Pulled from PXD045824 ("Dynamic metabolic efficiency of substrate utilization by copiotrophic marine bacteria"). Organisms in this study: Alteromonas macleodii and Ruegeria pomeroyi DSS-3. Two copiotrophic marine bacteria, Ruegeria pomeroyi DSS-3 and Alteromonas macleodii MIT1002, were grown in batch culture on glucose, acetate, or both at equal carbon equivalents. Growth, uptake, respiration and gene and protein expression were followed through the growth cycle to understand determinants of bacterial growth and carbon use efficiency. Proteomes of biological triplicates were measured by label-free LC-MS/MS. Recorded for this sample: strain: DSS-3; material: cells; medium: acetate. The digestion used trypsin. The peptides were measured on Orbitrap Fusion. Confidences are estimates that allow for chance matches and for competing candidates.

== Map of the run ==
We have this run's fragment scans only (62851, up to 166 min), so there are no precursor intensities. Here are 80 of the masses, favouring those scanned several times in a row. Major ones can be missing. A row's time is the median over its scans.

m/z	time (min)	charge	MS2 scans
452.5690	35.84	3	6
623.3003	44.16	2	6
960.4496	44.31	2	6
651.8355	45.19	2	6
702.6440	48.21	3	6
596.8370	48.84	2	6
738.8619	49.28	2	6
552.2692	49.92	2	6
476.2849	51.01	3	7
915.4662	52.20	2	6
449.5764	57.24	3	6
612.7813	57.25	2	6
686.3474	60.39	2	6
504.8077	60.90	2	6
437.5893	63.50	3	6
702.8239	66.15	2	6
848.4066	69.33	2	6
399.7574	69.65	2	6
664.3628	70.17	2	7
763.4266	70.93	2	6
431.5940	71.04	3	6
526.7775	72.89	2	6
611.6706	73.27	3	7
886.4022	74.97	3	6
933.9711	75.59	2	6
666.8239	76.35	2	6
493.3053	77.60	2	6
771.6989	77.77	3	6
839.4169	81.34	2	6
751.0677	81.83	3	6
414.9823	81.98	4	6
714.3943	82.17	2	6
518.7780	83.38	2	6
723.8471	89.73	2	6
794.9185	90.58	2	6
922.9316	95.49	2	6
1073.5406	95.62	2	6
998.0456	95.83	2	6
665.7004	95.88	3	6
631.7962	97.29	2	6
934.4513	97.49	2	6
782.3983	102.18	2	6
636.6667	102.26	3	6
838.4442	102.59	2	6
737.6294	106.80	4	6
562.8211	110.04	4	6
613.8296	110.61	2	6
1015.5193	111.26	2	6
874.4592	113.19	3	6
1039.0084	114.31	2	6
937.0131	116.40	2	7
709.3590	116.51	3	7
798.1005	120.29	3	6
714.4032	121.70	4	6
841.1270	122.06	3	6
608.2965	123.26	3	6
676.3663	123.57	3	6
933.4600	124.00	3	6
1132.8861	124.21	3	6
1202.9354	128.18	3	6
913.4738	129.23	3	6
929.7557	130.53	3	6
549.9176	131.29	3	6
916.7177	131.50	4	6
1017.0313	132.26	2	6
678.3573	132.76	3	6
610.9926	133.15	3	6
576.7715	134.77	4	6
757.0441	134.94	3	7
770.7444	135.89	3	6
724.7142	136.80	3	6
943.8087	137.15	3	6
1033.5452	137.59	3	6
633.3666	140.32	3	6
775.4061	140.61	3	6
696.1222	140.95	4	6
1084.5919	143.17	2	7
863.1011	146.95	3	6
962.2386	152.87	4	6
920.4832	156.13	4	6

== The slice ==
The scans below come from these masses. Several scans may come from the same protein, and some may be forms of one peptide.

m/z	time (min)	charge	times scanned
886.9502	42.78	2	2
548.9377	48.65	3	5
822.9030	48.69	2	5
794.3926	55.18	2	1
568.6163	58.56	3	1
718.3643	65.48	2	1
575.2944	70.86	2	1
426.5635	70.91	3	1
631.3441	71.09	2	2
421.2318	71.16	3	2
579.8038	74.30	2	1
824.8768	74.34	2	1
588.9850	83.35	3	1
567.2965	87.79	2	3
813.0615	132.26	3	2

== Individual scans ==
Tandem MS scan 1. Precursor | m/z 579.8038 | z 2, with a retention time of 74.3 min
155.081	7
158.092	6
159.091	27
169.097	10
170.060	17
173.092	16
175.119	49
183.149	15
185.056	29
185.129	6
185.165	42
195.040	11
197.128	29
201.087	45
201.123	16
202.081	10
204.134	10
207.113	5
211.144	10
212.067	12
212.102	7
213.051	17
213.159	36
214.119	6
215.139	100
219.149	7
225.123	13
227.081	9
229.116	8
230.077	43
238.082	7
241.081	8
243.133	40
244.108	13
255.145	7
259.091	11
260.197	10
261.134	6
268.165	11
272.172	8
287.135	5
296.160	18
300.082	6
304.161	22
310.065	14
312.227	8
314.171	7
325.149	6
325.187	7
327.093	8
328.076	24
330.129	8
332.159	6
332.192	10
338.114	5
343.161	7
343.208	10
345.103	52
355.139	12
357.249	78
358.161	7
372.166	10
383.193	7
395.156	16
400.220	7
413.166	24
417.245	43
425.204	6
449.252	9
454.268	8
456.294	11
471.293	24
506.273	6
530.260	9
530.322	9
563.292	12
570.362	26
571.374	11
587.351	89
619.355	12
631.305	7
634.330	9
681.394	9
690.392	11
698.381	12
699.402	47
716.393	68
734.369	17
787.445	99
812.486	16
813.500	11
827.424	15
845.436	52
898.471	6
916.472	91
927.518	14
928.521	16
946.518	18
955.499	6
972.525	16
Proposed sequence: ELAEEGILER (prob. 99%)
Identified fragments: 175.119 (y1+), 304.161 (y2+), 417.245 (y3+), 587.351 (y5+), 716.393 (y6+), 845.436 (y7+), 916.472 (y8+), 243.133 (b2+), 314.171 (b3+), 158.092 (y1-NH3+), 287.135 (y2-NH3+), 400.220 (y3-NH3+), 698.381 (y6-H2O+), 827.424 (y7-H2O+), 506.273 (y9-H2O++), 225.123 (b2-H2O+), 296.160 (b3-H2O+), 425.204 (b4-H2O+), 215.139 (a2+), 330.129 (int AEE)
Apparently also in the isolation window: DNDLEVNPLK (2+), giving 230.077 (b2+), 260.197 (y2+), 345.103 (b3+), 357.249 (y3+), 471.293 (y4+), 570.362 (y5+), 699.402 (y6+), 812.486 (y7+), 927.518 (y8+)

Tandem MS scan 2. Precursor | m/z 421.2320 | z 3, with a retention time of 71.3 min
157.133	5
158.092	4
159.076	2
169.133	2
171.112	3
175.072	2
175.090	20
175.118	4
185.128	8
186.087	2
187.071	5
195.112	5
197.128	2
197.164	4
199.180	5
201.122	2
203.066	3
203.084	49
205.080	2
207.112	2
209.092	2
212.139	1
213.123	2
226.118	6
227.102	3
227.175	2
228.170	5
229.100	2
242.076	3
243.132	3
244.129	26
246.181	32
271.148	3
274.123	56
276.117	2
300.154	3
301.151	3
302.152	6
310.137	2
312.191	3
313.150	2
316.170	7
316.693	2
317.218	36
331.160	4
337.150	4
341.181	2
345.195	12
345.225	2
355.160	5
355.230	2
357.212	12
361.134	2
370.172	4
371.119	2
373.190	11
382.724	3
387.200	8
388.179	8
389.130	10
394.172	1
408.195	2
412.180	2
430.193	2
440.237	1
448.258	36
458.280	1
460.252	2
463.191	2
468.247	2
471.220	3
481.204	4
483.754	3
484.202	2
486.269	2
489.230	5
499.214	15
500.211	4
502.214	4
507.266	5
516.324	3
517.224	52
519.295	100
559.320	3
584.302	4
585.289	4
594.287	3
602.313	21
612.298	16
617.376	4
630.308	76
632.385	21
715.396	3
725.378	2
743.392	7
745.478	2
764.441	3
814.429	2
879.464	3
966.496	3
Proposed sequence: KDSGELIAMAVK (prob. 98%)
Identified fragments: 246.181 (y2+), 317.218 (y3+), 448.258 (y4+), 519.295 (y5+), 632.385 (y6+), 316.693 (y6++), 244.129 (b2+), 331.160 (b3+), 388.179 (b4+), 517.224 (b5+), 630.308 (b6+), 743.392 (b7+), 814.429 (b8+), 228.170 (y2-H2O+), 226.118 (b2-H2O+), 227.102 (b2-NH3+), 313.150 (b3-H2O+), 370.172 (b4-H2O+), 499.214 (b5-H2O+), 612.298 (b6-H2O+), 725.378 (b7-H2O+), 489.230 (a5+), 602.313 (a6+), 715.396 (a7+), 157.133 (int IA-CO), 159.076 (int GE-CO), 171.112 (int AV), 175.072 (int DS-CO), 175.090 (int AM-CO), 185.128 (int IA), 187.071 (int GE), 199.180 (int LI-CO), 203.066 (int DS), 203.084 (int AM), 227.175 (int LI), 243.132 (int EL), 274.123 (int AMA), 300.154 (int GEL), 302.152 (int MAV), 316.170 (int IAM), 373.190 (int AMAV), 389.130 (int DSGE)
Apparently also in the isolation window: NALSDFTNVKR (3+), giving 175.118 (y1+), 186.087 (b2+), 516.324 (y4+), 617.376 (y5+), 764.441 (y6+), 879.464 (y7+), 966.496 (y8+)

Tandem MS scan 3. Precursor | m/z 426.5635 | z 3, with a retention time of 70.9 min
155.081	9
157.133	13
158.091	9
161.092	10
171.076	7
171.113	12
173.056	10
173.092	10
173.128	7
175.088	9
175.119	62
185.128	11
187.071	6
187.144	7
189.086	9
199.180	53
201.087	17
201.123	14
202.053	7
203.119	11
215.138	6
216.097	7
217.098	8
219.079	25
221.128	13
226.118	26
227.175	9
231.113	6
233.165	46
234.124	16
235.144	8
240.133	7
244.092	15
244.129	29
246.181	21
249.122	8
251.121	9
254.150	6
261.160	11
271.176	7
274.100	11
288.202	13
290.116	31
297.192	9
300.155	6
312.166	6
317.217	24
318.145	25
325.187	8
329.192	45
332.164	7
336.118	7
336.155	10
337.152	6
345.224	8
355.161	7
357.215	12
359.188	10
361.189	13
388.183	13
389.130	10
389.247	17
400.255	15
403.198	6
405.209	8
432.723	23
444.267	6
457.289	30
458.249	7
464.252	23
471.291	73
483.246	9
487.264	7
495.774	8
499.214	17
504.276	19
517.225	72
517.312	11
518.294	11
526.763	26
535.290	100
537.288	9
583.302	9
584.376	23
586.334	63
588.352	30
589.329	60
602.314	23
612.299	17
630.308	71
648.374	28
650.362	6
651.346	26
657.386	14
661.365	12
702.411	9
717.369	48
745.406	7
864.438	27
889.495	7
Against scan 2, the neutral mass is about 15.99 Da heavier. Shared peaks include that scan's b2+, b4+, b5+, b6+, y2+ and y3+. Shifted by that mass: that scan's y4+ to 464.252, y5+ to 535.290, y6+ to 648.374.
Proposed sequence: KDSGELIAM(ox)AVK (prob. 99%)
Identified fragments: 246.181 (y2+), 317.217 (y3+), 464.252 (y4+), 535.290 (y5+), 648.374 (y6+), 244.129 (b2+), 388.183 (b4+), 517.225 (b5+), 630.308 (b6+), 400.255 (y4-CH4SO+), 471.291 (y5-CH4SO+), 584.376 (y6-CH4SO+), 226.118 (b2-H2O+), 499.214 (b5-H2O+), 612.299 (b6-H2O+), 602.314 (a6+), 290.116 (int AM(ox)A), 300.155 (int GEL), 318.145 (int M(ox)AV), 332.164 (int IAM(ox)), 389.130 (int DSGE), 403.198 (int IAM(ox)A)
Apparently also in the isolation window: LLSTFMEKPGR (3+), giving 175.119 (y1+), 227.175 (b2+), 329.192 (y3+), 457.289 (y4+), 717.369 (y6+), 864.438 (y7+)

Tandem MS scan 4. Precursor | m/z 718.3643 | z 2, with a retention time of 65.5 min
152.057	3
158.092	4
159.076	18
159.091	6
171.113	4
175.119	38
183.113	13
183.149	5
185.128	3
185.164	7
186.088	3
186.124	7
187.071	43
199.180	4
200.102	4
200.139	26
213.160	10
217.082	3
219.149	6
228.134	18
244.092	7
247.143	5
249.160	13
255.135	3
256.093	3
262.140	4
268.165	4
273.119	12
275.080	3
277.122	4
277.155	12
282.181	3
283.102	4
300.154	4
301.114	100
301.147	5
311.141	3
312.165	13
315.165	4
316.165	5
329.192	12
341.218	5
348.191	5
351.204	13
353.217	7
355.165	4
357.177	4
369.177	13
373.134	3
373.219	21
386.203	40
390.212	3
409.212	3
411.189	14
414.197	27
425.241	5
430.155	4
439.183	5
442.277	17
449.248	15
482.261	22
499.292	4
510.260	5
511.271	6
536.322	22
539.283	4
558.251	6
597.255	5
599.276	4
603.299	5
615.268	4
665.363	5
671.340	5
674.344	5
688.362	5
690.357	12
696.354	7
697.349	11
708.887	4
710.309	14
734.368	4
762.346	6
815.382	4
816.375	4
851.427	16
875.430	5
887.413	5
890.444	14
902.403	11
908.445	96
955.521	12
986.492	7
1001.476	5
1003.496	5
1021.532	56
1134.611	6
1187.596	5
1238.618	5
Proposed sequence: none found

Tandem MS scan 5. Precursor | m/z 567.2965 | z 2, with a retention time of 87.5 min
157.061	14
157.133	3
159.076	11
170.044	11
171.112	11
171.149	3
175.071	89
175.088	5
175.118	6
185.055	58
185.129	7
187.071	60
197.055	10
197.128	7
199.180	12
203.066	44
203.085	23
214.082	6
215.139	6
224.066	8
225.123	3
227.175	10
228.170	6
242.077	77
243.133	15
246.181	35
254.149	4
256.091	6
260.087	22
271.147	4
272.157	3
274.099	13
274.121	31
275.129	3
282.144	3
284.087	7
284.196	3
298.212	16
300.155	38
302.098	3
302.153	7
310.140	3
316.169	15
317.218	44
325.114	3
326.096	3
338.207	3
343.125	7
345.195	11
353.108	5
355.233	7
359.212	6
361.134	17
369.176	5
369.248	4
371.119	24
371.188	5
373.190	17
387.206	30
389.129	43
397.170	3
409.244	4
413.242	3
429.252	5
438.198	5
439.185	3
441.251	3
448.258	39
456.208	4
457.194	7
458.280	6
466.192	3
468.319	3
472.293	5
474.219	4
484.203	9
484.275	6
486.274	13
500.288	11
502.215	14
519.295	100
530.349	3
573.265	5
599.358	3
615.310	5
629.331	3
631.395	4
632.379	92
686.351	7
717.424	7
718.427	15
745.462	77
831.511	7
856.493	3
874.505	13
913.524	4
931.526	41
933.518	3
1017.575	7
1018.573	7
Relative to scan 2, this peptide measures about 128.10 Da lighter. The peaks in common include that scan's y2+, y3+, y4+, y5+ and y6+. Shifted by that mass: that scan's b3+ to 203.066 (b2+ here), b4+ to 260.087 (b3+ here), b5+ to 389.129 (b4+ here), b6+ to 502.215 (b5+ here).
Proposed sequence: DSGELIAMAVK (prob. 99%)
Identified fragments: 246.181 (y2+), 317.218 (y3+), 448.258 (y4+), 519.295 (y5+), 632.379 (y6+), 745.462 (y7+), 874.505 (y8+), 931.526 (y9+), 203.066 (b2+), 260.087 (b3+), 389.129 (b4+), 502.215 (b5+), 228.170 (y2-H2O+), 856.493 (y8-H2O+), 913.524 (y9-H2O+), 185.055 (b2-H2O+), 242.077 (b3-H2O+), 371.119 (b4-H2O+), 484.203 (b5-H2O+), 175.071 (a2+), 361.134 (a4+), 474.219 (a5+), 157.133 (int IA-CO), 159.076 (int GE-CO), 171.112 (int AV), 175.088 (int AM-CO), 185.129 (int IA), 187.071 (int GE), 199.180 (int LI-CO), 203.085 (int AM), 215.139 (int EL-CO), 225.123 (int EL-H2O), 227.175 (int LI), 243.133 (int EL), 274.121 (int AMA), 282.144 (int GEL-H2O), 298.212 (int LIA), 300.155 (int GEL), 302.153 (int MAV), 316.169 (int IAM), 373.190 (int AMAV), 387.206 (int IAMA), 429.252 (int LIAM)

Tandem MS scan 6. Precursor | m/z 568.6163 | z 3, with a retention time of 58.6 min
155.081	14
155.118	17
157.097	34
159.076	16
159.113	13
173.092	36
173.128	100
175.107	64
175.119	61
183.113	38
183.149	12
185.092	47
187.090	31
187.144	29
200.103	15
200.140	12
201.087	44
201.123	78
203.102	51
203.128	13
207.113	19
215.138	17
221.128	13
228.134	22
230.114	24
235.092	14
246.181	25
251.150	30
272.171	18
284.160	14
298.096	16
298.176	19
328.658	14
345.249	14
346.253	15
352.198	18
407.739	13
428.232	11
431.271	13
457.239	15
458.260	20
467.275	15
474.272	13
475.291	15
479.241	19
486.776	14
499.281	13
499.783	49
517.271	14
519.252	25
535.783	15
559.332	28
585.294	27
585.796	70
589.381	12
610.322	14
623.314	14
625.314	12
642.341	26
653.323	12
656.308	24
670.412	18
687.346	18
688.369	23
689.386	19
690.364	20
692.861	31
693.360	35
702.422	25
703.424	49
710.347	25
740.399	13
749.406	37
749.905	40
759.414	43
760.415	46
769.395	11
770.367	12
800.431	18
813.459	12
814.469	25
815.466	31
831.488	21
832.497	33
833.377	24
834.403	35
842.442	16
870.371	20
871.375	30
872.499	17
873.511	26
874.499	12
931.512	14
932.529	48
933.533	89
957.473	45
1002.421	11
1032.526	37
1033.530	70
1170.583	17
Proposed sequence: no peptide assigned

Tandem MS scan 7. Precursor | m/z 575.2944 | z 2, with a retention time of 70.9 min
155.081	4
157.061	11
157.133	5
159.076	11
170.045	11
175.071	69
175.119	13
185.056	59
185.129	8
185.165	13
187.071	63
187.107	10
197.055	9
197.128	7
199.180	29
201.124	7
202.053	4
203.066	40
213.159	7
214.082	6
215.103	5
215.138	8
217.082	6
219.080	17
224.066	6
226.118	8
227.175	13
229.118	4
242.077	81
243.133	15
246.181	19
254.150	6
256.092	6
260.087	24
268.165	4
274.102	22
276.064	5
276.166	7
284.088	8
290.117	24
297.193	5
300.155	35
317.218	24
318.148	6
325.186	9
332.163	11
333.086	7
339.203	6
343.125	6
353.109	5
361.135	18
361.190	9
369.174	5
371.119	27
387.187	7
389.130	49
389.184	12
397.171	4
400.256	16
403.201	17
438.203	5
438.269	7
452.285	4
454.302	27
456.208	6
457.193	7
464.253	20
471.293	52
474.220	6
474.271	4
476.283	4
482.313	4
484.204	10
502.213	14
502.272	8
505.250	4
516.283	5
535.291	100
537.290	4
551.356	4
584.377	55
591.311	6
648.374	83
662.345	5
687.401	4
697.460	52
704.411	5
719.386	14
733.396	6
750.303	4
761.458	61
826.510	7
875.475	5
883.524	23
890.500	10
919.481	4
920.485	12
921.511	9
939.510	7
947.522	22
Relative to scan 5, the neutral mass is about 16.00 Da heavier. Shared peaks include that scan's b2+, b3+, b4+, b5+, y2+ and y3+. Shifted by that mass: that scan's y4+ to 464.253, y5+ to 535.291, y6+ to 648.374, y7+ to 761.458, y8+ to 890.500.
Proposed sequence: DSGELIAM(ox)AVK (prob. 99%)
Identified fragments: 246.181 (y2+), 317.218 (y3+), 464.253 (y4+), 535.291 (y5+), 648.374 (y6+), 761.458 (y7+), 890.500 (y8+), 947.522 (y9+), 203.066 (b2+), 260.087 (b3+), 389.130 (b4+), 502.213 (b5+), 400.256 (y4-CH4SO+), 471.293 (y5-CH4SO+), 584.377 (y6-CH4SO+), 697.460 (y7-CH4SO+), 883.524 (y9-CH4SO+), 185.056 (b2-H2O+), 242.077 (b3-H2O+), 371.119 (b4-H2O+), 484.204 (b5-H2O+), 175.071 (a2+), 361.135 (a4+), 474.220 (a5+), 157.133 (int IA-CO), 159.076 (int GE-CO), 185.129 (int IA), 187.071 (int GE), 199.180 (int LI-CO), 215.138 (int EL-CO), 219.080 (int AM(ox)), 227.175 (int LI), 243.133 (int EL), 256.092 (int SGE-H2O), 274.102 (int SGE), 290.117 (int AM(ox)A), 300.155 (int GEL), 318.148 (int M(ox)AV), 332.163 (int IAM(ox)), 387.187 (int SGEL), 389.184 (int AM(ox)AV), 403.201 (int IAM(ox)A)

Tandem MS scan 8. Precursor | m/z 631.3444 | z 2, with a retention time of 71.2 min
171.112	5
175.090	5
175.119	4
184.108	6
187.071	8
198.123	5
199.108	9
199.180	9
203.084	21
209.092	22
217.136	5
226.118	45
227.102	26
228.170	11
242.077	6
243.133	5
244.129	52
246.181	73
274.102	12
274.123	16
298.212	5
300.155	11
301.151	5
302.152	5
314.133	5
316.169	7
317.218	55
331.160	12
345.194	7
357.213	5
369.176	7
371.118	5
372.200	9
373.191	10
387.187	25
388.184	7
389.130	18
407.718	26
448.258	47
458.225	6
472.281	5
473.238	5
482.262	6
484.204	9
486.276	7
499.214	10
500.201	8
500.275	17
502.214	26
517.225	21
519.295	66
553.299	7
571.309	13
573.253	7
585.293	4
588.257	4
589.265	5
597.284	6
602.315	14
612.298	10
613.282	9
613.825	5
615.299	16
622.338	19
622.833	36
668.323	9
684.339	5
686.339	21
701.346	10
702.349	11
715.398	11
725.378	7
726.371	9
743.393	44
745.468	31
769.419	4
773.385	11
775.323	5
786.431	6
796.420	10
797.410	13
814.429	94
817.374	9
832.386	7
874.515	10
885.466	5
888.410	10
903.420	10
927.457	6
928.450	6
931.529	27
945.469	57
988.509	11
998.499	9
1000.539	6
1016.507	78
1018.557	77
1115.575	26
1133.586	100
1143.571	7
The same neutral mass as scan 2, at another charge and at about the same time. Shared peaks include that scan's b4+, b5+, b7+, b8+, y2+, y3+, y4+ and y5+.
Proposed sequence: KDSGELIAMAVK (prob. 99%)
Identified fragments: 246.181 (y2+), 317.218 (y3+), 448.258 (y4+), 519.295 (y5+), 745.468 (y7+), 931.529 (y9+), 1018.557 (y10+), 1133.586 (y11+), 244.129 (b2+), 331.160 (b3+), 388.184 (b4+), 517.225 (b5+), 743.393 (b7+), 372.200 (b7++), 814.429 (b8+), 407.718 (b8++), 945.469 (b9+), 473.238 (b9++), 1016.507 (b10+), 1115.575 (b11+), 228.170 (y2-H2O+), 1000.539 (y10-H2O+), 226.118 (b2-H2O+), 227.102 (b2-NH3+), 314.133 (b3-NH3+), 499.214 (b5-H2O+), 500.201 (b5-NH3+), 612.298 (b6-H2O+), 613.282 (b6-NH3+), 725.378 (b7-H2O+), 726.371 (b7-NH3+), 796.420 (b8-H2O+), 797.410 (b8-NH3+), 927.457 (b9-H2O+), 928.450 (b9-NH3+), 998.499 (b10-H2O+), 715.398 (a7+), 786.431 (a8+), 988.509 (a10+), 622.338 (p-H2O++), 622.833 (p-NH3++), 171.112 (int AV), 175.090 (int AM-CO), 187.071 (int GE), 203.084 (int AM), 243.133 (int EL), 274.102 (int SGE), 274.123 (int AMA), 298.212 (int LIA), 300.155 (int GEL), 302.152 (int MAV), 316.169 (int IAM), 373.191 (int AMAV), 387.187 (int SGEL), 389.130 (int DSGE)

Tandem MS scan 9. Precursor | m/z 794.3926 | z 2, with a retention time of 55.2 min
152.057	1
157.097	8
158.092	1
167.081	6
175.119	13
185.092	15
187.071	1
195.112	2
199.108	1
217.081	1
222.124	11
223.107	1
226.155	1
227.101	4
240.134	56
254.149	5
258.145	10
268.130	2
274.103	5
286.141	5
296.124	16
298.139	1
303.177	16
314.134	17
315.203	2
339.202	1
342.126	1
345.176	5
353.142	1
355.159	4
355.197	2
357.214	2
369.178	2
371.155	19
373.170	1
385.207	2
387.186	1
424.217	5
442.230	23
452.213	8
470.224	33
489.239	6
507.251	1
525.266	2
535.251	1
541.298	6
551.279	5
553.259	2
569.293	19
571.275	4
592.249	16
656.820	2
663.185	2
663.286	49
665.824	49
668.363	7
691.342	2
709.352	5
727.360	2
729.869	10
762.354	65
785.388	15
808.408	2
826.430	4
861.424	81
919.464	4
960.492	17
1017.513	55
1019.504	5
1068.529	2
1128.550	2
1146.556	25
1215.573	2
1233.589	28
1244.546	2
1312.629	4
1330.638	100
Proposed sequence: EKPSEGVVVACGEGAR (prob. 99%)
Identified fragments: 175.119 (y1+), 303.177 (y3+), 489.239 (y5+), 592.249 (y6+), 663.286 (y7+), 762.354 (y8+), 861.424 (y9+), 960.492 (y10+), 1017.513 (y11+), 1146.556 (y12+), 1233.589 (y13+), 1330.638 (y14+), 665.824 (y14++), 729.869 (y15++), 258.145 (b2+), 355.197 (b3+), 442.230 (b4+), 571.275 (b5+), 727.360 (b7+), 826.430 (b8+), 158.092 (y1-NH3+), 373.170 (y8-NH3++), 1128.550 (y12-H2O+), 1215.573 (y13-H2O+), 1312.629 (y14-H2O+), 656.820 (y14-H2O++), 240.134 (b2-H2O+), 424.217 (b4-H2O+), 553.259 (b5-H2O+), 709.352 (b7-H2O+), 785.388 (p-H2O++), 157.097 (int GV), 167.081 (int PS-H2O), 185.092 (int PS), 187.071 (int EG), 217.081 (int SE), 226.155 (int KP), 268.130 (int EGV-H2O), 274.103 (int SEG), 286.141 (int EGV), 296.124 (int PSE-H2O), 314.134 (int PSE), 371.155 (int PSEG), 385.207 (int EGVV), 470.224 (int PSEGV), 569.293 (int PSEGVV)

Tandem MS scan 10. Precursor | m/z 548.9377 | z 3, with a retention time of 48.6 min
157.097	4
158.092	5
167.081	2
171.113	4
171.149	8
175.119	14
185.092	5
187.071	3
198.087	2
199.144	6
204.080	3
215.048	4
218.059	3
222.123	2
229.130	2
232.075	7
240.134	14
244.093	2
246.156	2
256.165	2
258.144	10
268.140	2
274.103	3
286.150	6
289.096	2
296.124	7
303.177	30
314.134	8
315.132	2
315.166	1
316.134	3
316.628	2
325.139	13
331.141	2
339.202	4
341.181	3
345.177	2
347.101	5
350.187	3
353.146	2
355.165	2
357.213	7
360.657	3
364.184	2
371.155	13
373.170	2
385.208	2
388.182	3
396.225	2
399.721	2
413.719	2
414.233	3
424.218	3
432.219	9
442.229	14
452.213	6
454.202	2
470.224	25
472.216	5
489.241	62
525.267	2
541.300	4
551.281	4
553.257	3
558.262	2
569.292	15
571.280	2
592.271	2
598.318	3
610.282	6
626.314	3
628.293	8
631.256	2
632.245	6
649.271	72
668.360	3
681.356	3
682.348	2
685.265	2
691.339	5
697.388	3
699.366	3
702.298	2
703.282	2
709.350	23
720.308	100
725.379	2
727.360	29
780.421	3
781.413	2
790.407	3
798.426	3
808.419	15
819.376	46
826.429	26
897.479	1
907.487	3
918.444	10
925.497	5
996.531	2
Against scan 9, this peptide measures about 57.02 Da heavier. Recurring here: that scan's b2+, b4+, b7+, b8+, y1+, y3+ and y5+. Shifted by that mass: that scan's b5+ to 628.293 (b6+ here), y6+ to 649.271, y7+ to 720.308, y8+ to 819.376, y9+ to 918.444.
Proposed sequence: EKPSEGVVVAC(cam)GEGAR (prob. 99%)
Identified fragments: 175.119 (y1+), 246.156 (y2+), 303.177 (y3+), 432.219 (y4+), 489.241 (y5+), 649.271 (y6+), 325.139 (y6++), 720.308 (y7+), 360.657 (y7++), 819.376 (y8+), 918.444 (y9+), 258.144 (b2+), 442.229 (b4+), 628.293 (b6+), 727.360 (b7+), 364.184 (b7++), 826.429 (b8+), 413.719 (b8++), 925.497 (b9+), 996.531 (b10+), 158.092 (y1-NH3+), 229.130 (y2-NH3+), 286.150 (y3-NH3+), 472.216 (y5-NH3+), 631.256 (y6-H2O+), 632.245 (y6-NH3+), 316.134 (y6-H2O++), 316.628 (y6-NH3++), 702.298 (y7-H2O+), 703.282 (y7-NH3+), 240.134 (b2-H2O+), 424.218 (b4-H2O+), 553.257 (b5-H2O+), 610.282 (b6-H2O+), 709.350 (b7-H2O+), 808.419 (b8-H2O+), 907.487 (b9-H2O+), 414.233 (a4+), 699.366 (a7+), 157.097 (int GV), 167.081 (int PS-H2O), 171.113 (int VA), 171.149 (int VV-CO), 185.092 (int PS), 187.071 (int EG), 199.144 (int VV), 204.080 (int AC(cam)-CO), 218.059 (int C(cam)G), 232.075 (int AC(cam)), 244.093 (int GEG), 256.165 (int GVV), 274.103 (int SEG), 289.096 (int AC(cam)G), 296.124 (int PSE-H2O), 314.134 (int PSE), 315.132 (int GEGA), 331.141 (int VAC(cam)), 347.101 (int C(cam)GE), 371.155 (int PSEG), 373.170 (int SEGV), 385.208 (int EGVV), 470.224 (int PSEGV), 569.292 (int PSEGVV)

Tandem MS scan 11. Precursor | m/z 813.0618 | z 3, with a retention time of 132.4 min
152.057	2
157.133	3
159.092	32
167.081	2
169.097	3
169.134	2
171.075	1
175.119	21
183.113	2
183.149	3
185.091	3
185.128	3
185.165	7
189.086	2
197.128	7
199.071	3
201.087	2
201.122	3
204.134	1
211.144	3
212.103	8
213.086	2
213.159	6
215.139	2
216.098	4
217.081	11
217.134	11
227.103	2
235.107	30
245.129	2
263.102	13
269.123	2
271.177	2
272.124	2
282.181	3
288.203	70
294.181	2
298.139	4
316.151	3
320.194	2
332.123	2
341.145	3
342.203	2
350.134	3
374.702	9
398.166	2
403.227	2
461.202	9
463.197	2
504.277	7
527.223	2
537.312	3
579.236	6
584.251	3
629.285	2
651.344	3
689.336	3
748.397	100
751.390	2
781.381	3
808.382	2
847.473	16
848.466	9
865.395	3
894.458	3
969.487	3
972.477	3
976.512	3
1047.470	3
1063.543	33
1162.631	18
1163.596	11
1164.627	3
Proposed sequence: DFSQTGPNEWLVSEVPFTDIR (prob. 99%)
Identified fragments: 175.119 (y1+), 288.203 (y2+), 403.227 (y3+), 504.277 (y4+), 651.344 (y5+), 748.397 (y6+), 374.702 (y6++), 847.473 (y7+), 976.512 (y8+), 1063.543 (y9+), 263.102 (b2+), 350.134 (b3+), 579.236 (b5+), 271.177 (y2-NH3+), 332.123 (b3-H2O+), 235.107 (a2+), 169.134 (int VP-CO), 185.165 (int LV-CO), 189.086 (int SE-CO), 197.128 (int VP), 199.071 (int SE-H2O), 212.103 (int PN), 213.159 (int LV), 216.098 (int SQ), 217.081 (int SE), 217.134 (int PF-CO), 245.129 (int PF), 269.123 (int GPN), 298.139 (int VSE-H2O), 316.151 (int VSE), 341.145 (int PNE), 398.166 (int GPNE), 461.202 (int PFTD), 527.223 (int PNEW), 159.092 (imm. W)

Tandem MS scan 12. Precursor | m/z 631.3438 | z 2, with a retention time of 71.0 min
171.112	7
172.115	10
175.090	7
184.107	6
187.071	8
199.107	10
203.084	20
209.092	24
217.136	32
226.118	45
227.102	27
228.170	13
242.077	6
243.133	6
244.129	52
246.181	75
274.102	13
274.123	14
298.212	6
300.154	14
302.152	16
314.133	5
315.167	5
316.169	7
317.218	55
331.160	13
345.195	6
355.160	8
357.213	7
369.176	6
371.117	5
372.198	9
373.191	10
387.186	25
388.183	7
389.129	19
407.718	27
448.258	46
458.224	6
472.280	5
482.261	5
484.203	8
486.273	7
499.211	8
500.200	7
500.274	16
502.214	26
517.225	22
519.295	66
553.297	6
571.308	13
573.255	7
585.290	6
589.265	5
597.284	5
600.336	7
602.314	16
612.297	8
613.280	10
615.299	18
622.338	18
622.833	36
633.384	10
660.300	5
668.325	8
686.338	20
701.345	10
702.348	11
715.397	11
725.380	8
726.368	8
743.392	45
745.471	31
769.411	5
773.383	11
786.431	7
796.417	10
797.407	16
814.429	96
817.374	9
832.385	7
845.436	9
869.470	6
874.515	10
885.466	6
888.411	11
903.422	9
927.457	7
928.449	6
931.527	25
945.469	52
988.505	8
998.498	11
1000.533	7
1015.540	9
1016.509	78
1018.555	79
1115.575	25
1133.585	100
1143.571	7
The same neutral mass as scan 2, in a different charge state and at about the same time. Recurring here: scan 2's b4+, b5+, b7+, b8+, y2+, y3+, y4+ and y5+.
Proposed sequence: KDSGELIAMAVK (prob. 99%)
Identified fragments: 246.181 (y2+), 317.218 (y3+), 448.258 (y4+), 519.295 (y5+), 931.527 (y9+), 1018.555 (y10+), 1133.585 (y11+), 244.129 (b2+), 331.160 (b3+), 388.183 (b4+), 517.225 (b5+), 743.392 (b7+), 372.198 (b7++), 814.429 (b8+), 407.718 (b8++), 945.469 (b9+), 1016.509 (b10+), 1115.575 (b11+), 228.170 (y2-H2O+), 226.118 (b2-H2O+), 227.102 (b2-NH3+), 314.133 (b3-NH3+), 499.211 (b5-H2O+), 500.200 (b5-NH3+), 612.297 (b6-H2O+), 613.280 (b6-NH3+), 725.380 (b7-H2O+), 726.368 (b7-NH3+), 796.417 (b8-H2O+), 797.407 (b8-NH3+), 927.457 (b9-H2O+), 928.449 (b9-NH3+), 998.498 (b10-H2O+), 715.397 (a7+), 786.431 (a8+), 622.338 (p-H2O++), 622.833 (p-NH3++), 171.112 (int AV), 175.090 (int AM-CO), 187.071 (int GE), 203.084 (int AM), 243.133 (int EL), 274.102 (int SGE), 274.123 (int AMA), 298.212 (int LIA), 300.154 (int GEL), 316.169 (int IAM), 373.191 (int AMAV), 387.186 (int SGEL), 389.129 (int DSGE)
Apparently also in the isolation window: MIGLTGSPEQVK (2+), giving 302.152 (b3+), 600.336 (y5+), 845.436 (y8+), 1015.540 (y10+)

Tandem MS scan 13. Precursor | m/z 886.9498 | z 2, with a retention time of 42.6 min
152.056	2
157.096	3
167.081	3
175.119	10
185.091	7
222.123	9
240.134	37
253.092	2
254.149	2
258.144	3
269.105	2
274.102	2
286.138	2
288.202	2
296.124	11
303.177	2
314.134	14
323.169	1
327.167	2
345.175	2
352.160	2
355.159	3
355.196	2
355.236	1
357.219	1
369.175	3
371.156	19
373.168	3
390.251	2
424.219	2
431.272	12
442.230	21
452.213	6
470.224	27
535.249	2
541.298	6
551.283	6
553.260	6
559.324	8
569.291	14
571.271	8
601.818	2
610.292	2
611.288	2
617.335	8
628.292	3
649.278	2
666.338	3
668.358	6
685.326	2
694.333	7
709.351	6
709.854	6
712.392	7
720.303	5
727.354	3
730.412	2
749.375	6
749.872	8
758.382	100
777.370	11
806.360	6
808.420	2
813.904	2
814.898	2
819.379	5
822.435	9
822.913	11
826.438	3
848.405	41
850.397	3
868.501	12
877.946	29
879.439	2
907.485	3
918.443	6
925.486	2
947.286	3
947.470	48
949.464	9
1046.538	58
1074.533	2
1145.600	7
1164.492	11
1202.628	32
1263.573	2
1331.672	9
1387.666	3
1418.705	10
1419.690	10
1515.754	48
Against scan 10, this peptide measures about 128.09 Da heavier. The peaks in common include that scan's b2+, b4+, b6+ and b7+. Shifted by that mass: that scan's y3+ to 431.272 (y4+ here), y5+ to 617.335 (y6+ here), y6+ to 777.370 (y7+ here), y7+ to 848.405 (y8+ here), y8+ to 947.470 (y9+ here).
Proposed sequence: EKPSEGVVVAC(cam)GEGARK (prob. 99%)
Identified fragments: 431.272 (y4+), 617.335 (y6+), 777.370 (y7+), 848.405 (y8+), 947.470 (y9+), 1046.538 (y10+), 1145.600 (y11+), 1202.628 (y12+), 601.818 (y12++), 1331.672 (y13+), 666.338 (y13++), 1418.705 (y14+), 709.854 (y14++), 1515.754 (y15+), 758.382 (y15++), 822.435 (y16++), 258.144 (b2+), 355.196 (b3+), 442.230 (b4+), 571.271 (b5+), 628.292 (b6+), 727.354 (b7+), 813.904 (b16++), 749.375 (y15-H2O++), 749.872 (y15-NH3++), 240.134 (b2-H2O+), 424.219 (b4-H2O+), 553.260 (b5-H2O+), 709.351 (b7-H2O+), 808.420 (b8-H2O+), 907.485 (b9-H2O+), 877.946 (p-H2O++), 157.096 (int GV), 167.081 (int PS-H2O), 185.091 (int PS), 274.102 (int SEG), 286.138 (int EGV), 296.124 (int PSE-H2O), 314.134 (int PSE), 355.236 (int GVVV), 371.156 (int PSEG), 470.224 (int PSEGV), 569.291 (int PSEGVV)

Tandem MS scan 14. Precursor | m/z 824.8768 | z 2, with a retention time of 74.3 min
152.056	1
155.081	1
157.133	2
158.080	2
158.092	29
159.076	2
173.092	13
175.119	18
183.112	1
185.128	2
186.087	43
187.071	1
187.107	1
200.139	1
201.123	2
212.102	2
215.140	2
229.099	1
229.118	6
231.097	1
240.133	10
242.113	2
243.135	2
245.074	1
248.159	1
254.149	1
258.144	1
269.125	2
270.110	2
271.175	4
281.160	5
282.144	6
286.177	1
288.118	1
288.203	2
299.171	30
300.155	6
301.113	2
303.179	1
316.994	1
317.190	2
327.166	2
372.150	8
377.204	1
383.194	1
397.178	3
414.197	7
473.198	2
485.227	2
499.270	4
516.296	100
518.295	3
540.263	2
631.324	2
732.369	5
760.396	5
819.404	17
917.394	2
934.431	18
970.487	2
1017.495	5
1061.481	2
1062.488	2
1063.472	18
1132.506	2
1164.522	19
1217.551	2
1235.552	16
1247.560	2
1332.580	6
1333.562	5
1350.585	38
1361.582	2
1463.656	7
Proposed sequence: NAIDATEDSTDPMIR (prob. 99%)
Identified fragments: 175.119 (y1+), 288.203 (y2+), 516.296 (y4+), 631.324 (y5+), 732.369 (y6+), 819.404 (y7+), 934.431 (y8+), 1063.472 (y9+), 1164.522 (y10+), 1235.552 (y11+), 1350.585 (y12+), 1463.656 (y13+), 186.087 (b2+), 299.171 (b3+), 414.197 (b4+), 917.394 (b9+), 499.270 (y4-NH3+), 1217.551 (y11-H2O+), 1332.580 (y12-H2O+), 1333.562 (y12-NH3+), 281.160 (b3-H2O+), 282.144 (b3-NH3+), 158.092 (a2+), 271.175 (a3+), 157.133 (int AI-CO), 159.076 (int DA-CO), 185.128 (int AI), 187.071 (int DA), 201.123 (int ID-CO), 229.099 (int PM), 229.118 (int ID), 231.097 (int TE), 245.074 (int ED), 270.110 (int DAT-H2O), 288.118 (int DAT), 300.155 (int AID)
Apparently also in the isolation window: TALDGGASDTAFYETK (2+), giving 173.092 (b2+), 248.159 (y2+), 286.177 (b3+), 377.204 (y3+), 540.263 (y4+), 1061.481 (y9+), 1361.582 (y13+)

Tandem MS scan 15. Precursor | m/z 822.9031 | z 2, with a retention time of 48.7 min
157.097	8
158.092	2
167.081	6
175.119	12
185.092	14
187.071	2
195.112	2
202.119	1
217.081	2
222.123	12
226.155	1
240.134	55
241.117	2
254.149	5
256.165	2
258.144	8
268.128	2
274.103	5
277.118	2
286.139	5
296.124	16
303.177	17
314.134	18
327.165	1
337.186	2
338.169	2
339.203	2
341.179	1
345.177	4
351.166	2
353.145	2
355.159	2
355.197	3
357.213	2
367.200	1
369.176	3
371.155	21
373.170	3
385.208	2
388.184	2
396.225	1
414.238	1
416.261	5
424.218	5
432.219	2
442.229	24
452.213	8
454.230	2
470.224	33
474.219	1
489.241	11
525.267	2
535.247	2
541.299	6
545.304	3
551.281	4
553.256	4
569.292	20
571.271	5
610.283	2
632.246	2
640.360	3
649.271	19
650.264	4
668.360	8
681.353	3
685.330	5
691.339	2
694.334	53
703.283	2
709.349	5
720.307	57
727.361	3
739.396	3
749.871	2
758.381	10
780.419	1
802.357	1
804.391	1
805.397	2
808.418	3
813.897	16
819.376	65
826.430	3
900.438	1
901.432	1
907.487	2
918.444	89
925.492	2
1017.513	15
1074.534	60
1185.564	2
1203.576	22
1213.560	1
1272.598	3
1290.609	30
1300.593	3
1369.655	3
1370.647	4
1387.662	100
Same neutral mass as scan 10, at another charge and at about the same time. Shared peaks include that scan's y1+, y3+, y4+, y5+, y6+, y7+, y8+ and y9+.
Proposed sequence: EKPSEGVVVAC(cam)GEGAR (prob. 99%)
Identified fragments: 175.119 (y1+), 303.177 (y3+), 432.219 (y4+), 489.241 (y5+), 649.271 (y6+), 720.307 (y7+), 819.376 (y8+), 918.444 (y9+), 1017.513 (y10+), 1074.534 (y11+), 1203.576 (y12+), 1290.609 (y13+), 1387.662 (y14+), 694.334 (y14++), 758.381 (y15++), 258.144 (b2+), 355.197 (b3+), 442.229 (b4+), 571.271 (b5+), 727.361 (b7+), 826.430 (b8+), 925.492 (b9+), 158.092 (y1-NH3+), 632.246 (y6-NH3+), 703.283 (y7-NH3+), 802.357 (y8-NH3+), 900.438 (y9-H2O+), 1185.564 (y12-H2O+), 1272.598 (y13-H2O+), 1369.655 (y14-H2O+), 685.330 (y14-H2O++), 749.871 (y15-NH3++), 240.134 (b2-H2O+), 241.117 (b2-NH3+), 337.186 (b3-H2O+), 338.169 (b3-NH3+), 424.218 (b4-H2O+), 553.256 (b5-H2O+), 610.283 (b6-H2O+), 709.349 (b7-H2O+), 808.418 (b8-H2O+), 907.487 (b9-H2O+), 813.897 (p-H2O++), 157.097 (int GV), 167.081 (int PS-H2O), 185.092 (int PS), 187.071 (int EG), 217.081 (int SE), 226.155 (int KP), 256.165 (int GVV), 268.128 (int EGV-H2O), 274.103 (int SEG), 286.139 (int EGV), 296.124 (int PSE-H2O), 314.134 (int PSE), 371.155 (int PSEG), 373.170 (int SEGV), 385.208 (int EGVV), 470.224 (int PSEGV), 569.292 (int PSEGVV), 1370.647 (y14-H2O+ isotope)

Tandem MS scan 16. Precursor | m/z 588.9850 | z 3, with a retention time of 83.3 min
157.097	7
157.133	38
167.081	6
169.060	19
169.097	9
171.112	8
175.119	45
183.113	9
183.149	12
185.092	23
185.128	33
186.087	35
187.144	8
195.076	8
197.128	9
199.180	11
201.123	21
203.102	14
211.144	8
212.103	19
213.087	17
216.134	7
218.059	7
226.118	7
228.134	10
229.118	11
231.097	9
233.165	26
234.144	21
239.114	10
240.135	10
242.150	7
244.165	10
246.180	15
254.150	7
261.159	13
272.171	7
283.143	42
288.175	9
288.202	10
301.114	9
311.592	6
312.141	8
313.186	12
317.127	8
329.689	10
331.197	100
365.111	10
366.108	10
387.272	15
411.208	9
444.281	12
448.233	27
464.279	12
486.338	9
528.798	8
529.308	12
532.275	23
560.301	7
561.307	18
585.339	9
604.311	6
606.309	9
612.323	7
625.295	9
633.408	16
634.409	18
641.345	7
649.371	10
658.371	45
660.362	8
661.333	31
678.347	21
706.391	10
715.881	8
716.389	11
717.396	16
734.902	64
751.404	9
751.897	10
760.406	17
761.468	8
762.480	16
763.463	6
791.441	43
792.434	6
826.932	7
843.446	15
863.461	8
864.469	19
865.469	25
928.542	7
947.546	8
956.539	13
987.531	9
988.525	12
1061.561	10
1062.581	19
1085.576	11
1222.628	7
Proposed sequence: LAASVTHELGQPIAAMR (prob. 99%)
Identified fragments: 175.119 (y1+), 448.233 (y4+), 658.371 (y6+), 329.689 (y6++), 843.446 (y8+), 956.539 (y9+), 1085.576 (y10+), 1222.628 (y11+), 185.128 (b2+), 641.345 (y6-NH3+), 157.133 (a2+)

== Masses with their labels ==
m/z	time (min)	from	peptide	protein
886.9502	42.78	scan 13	EKPSEGVVVAC(cam)GEGARK	groES
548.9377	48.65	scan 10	EKPSEGVVVAC(cam)GEGAR	groES
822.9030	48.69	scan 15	EKPSEGVVVAC(cam)GEGAR	groES
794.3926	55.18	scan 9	EKPSEGVVVACGEGAR	groES
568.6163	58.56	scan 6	unlabelled	-
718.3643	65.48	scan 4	unlabelled	-
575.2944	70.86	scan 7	DSGELIAM(ox)AVK	groES
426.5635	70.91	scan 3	KDSGELIAM(ox)AVK	groES
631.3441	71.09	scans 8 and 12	KDSGELIAMAVK	groES
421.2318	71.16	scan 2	KDSGELIAMAVK	groES
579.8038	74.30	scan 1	ELAEEGILER	hutC
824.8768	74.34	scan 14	NAIDATEDSTDPMIR	dctB
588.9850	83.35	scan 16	LAASVTHELGQPIAAMR	dctB
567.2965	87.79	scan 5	DSGELIAMAVK	groES
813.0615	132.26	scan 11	DFSQTGPNEWLVSEVPFTDIR	hutC

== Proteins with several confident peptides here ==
- Scans 1 and 11: 2 peptides of Histidine utilization repressor (hutC, Q5LRE0). These scans cover residues 54-63 and 158-178 of its 233 residues.
- Scans 2, 3, 5, 7, 8, 9, 10, 12, 13 and 15: 4 peptides of Co-chaperonin GroES (groES, Q5LV16). These scans cover residues 33-60 of its 95 residues.
- Scans 14 and 16: 2 peptides of histidine kinase (dctB, Q5LKZ3). These scans cover residues 358-374 and 474-488 of its 573 residues.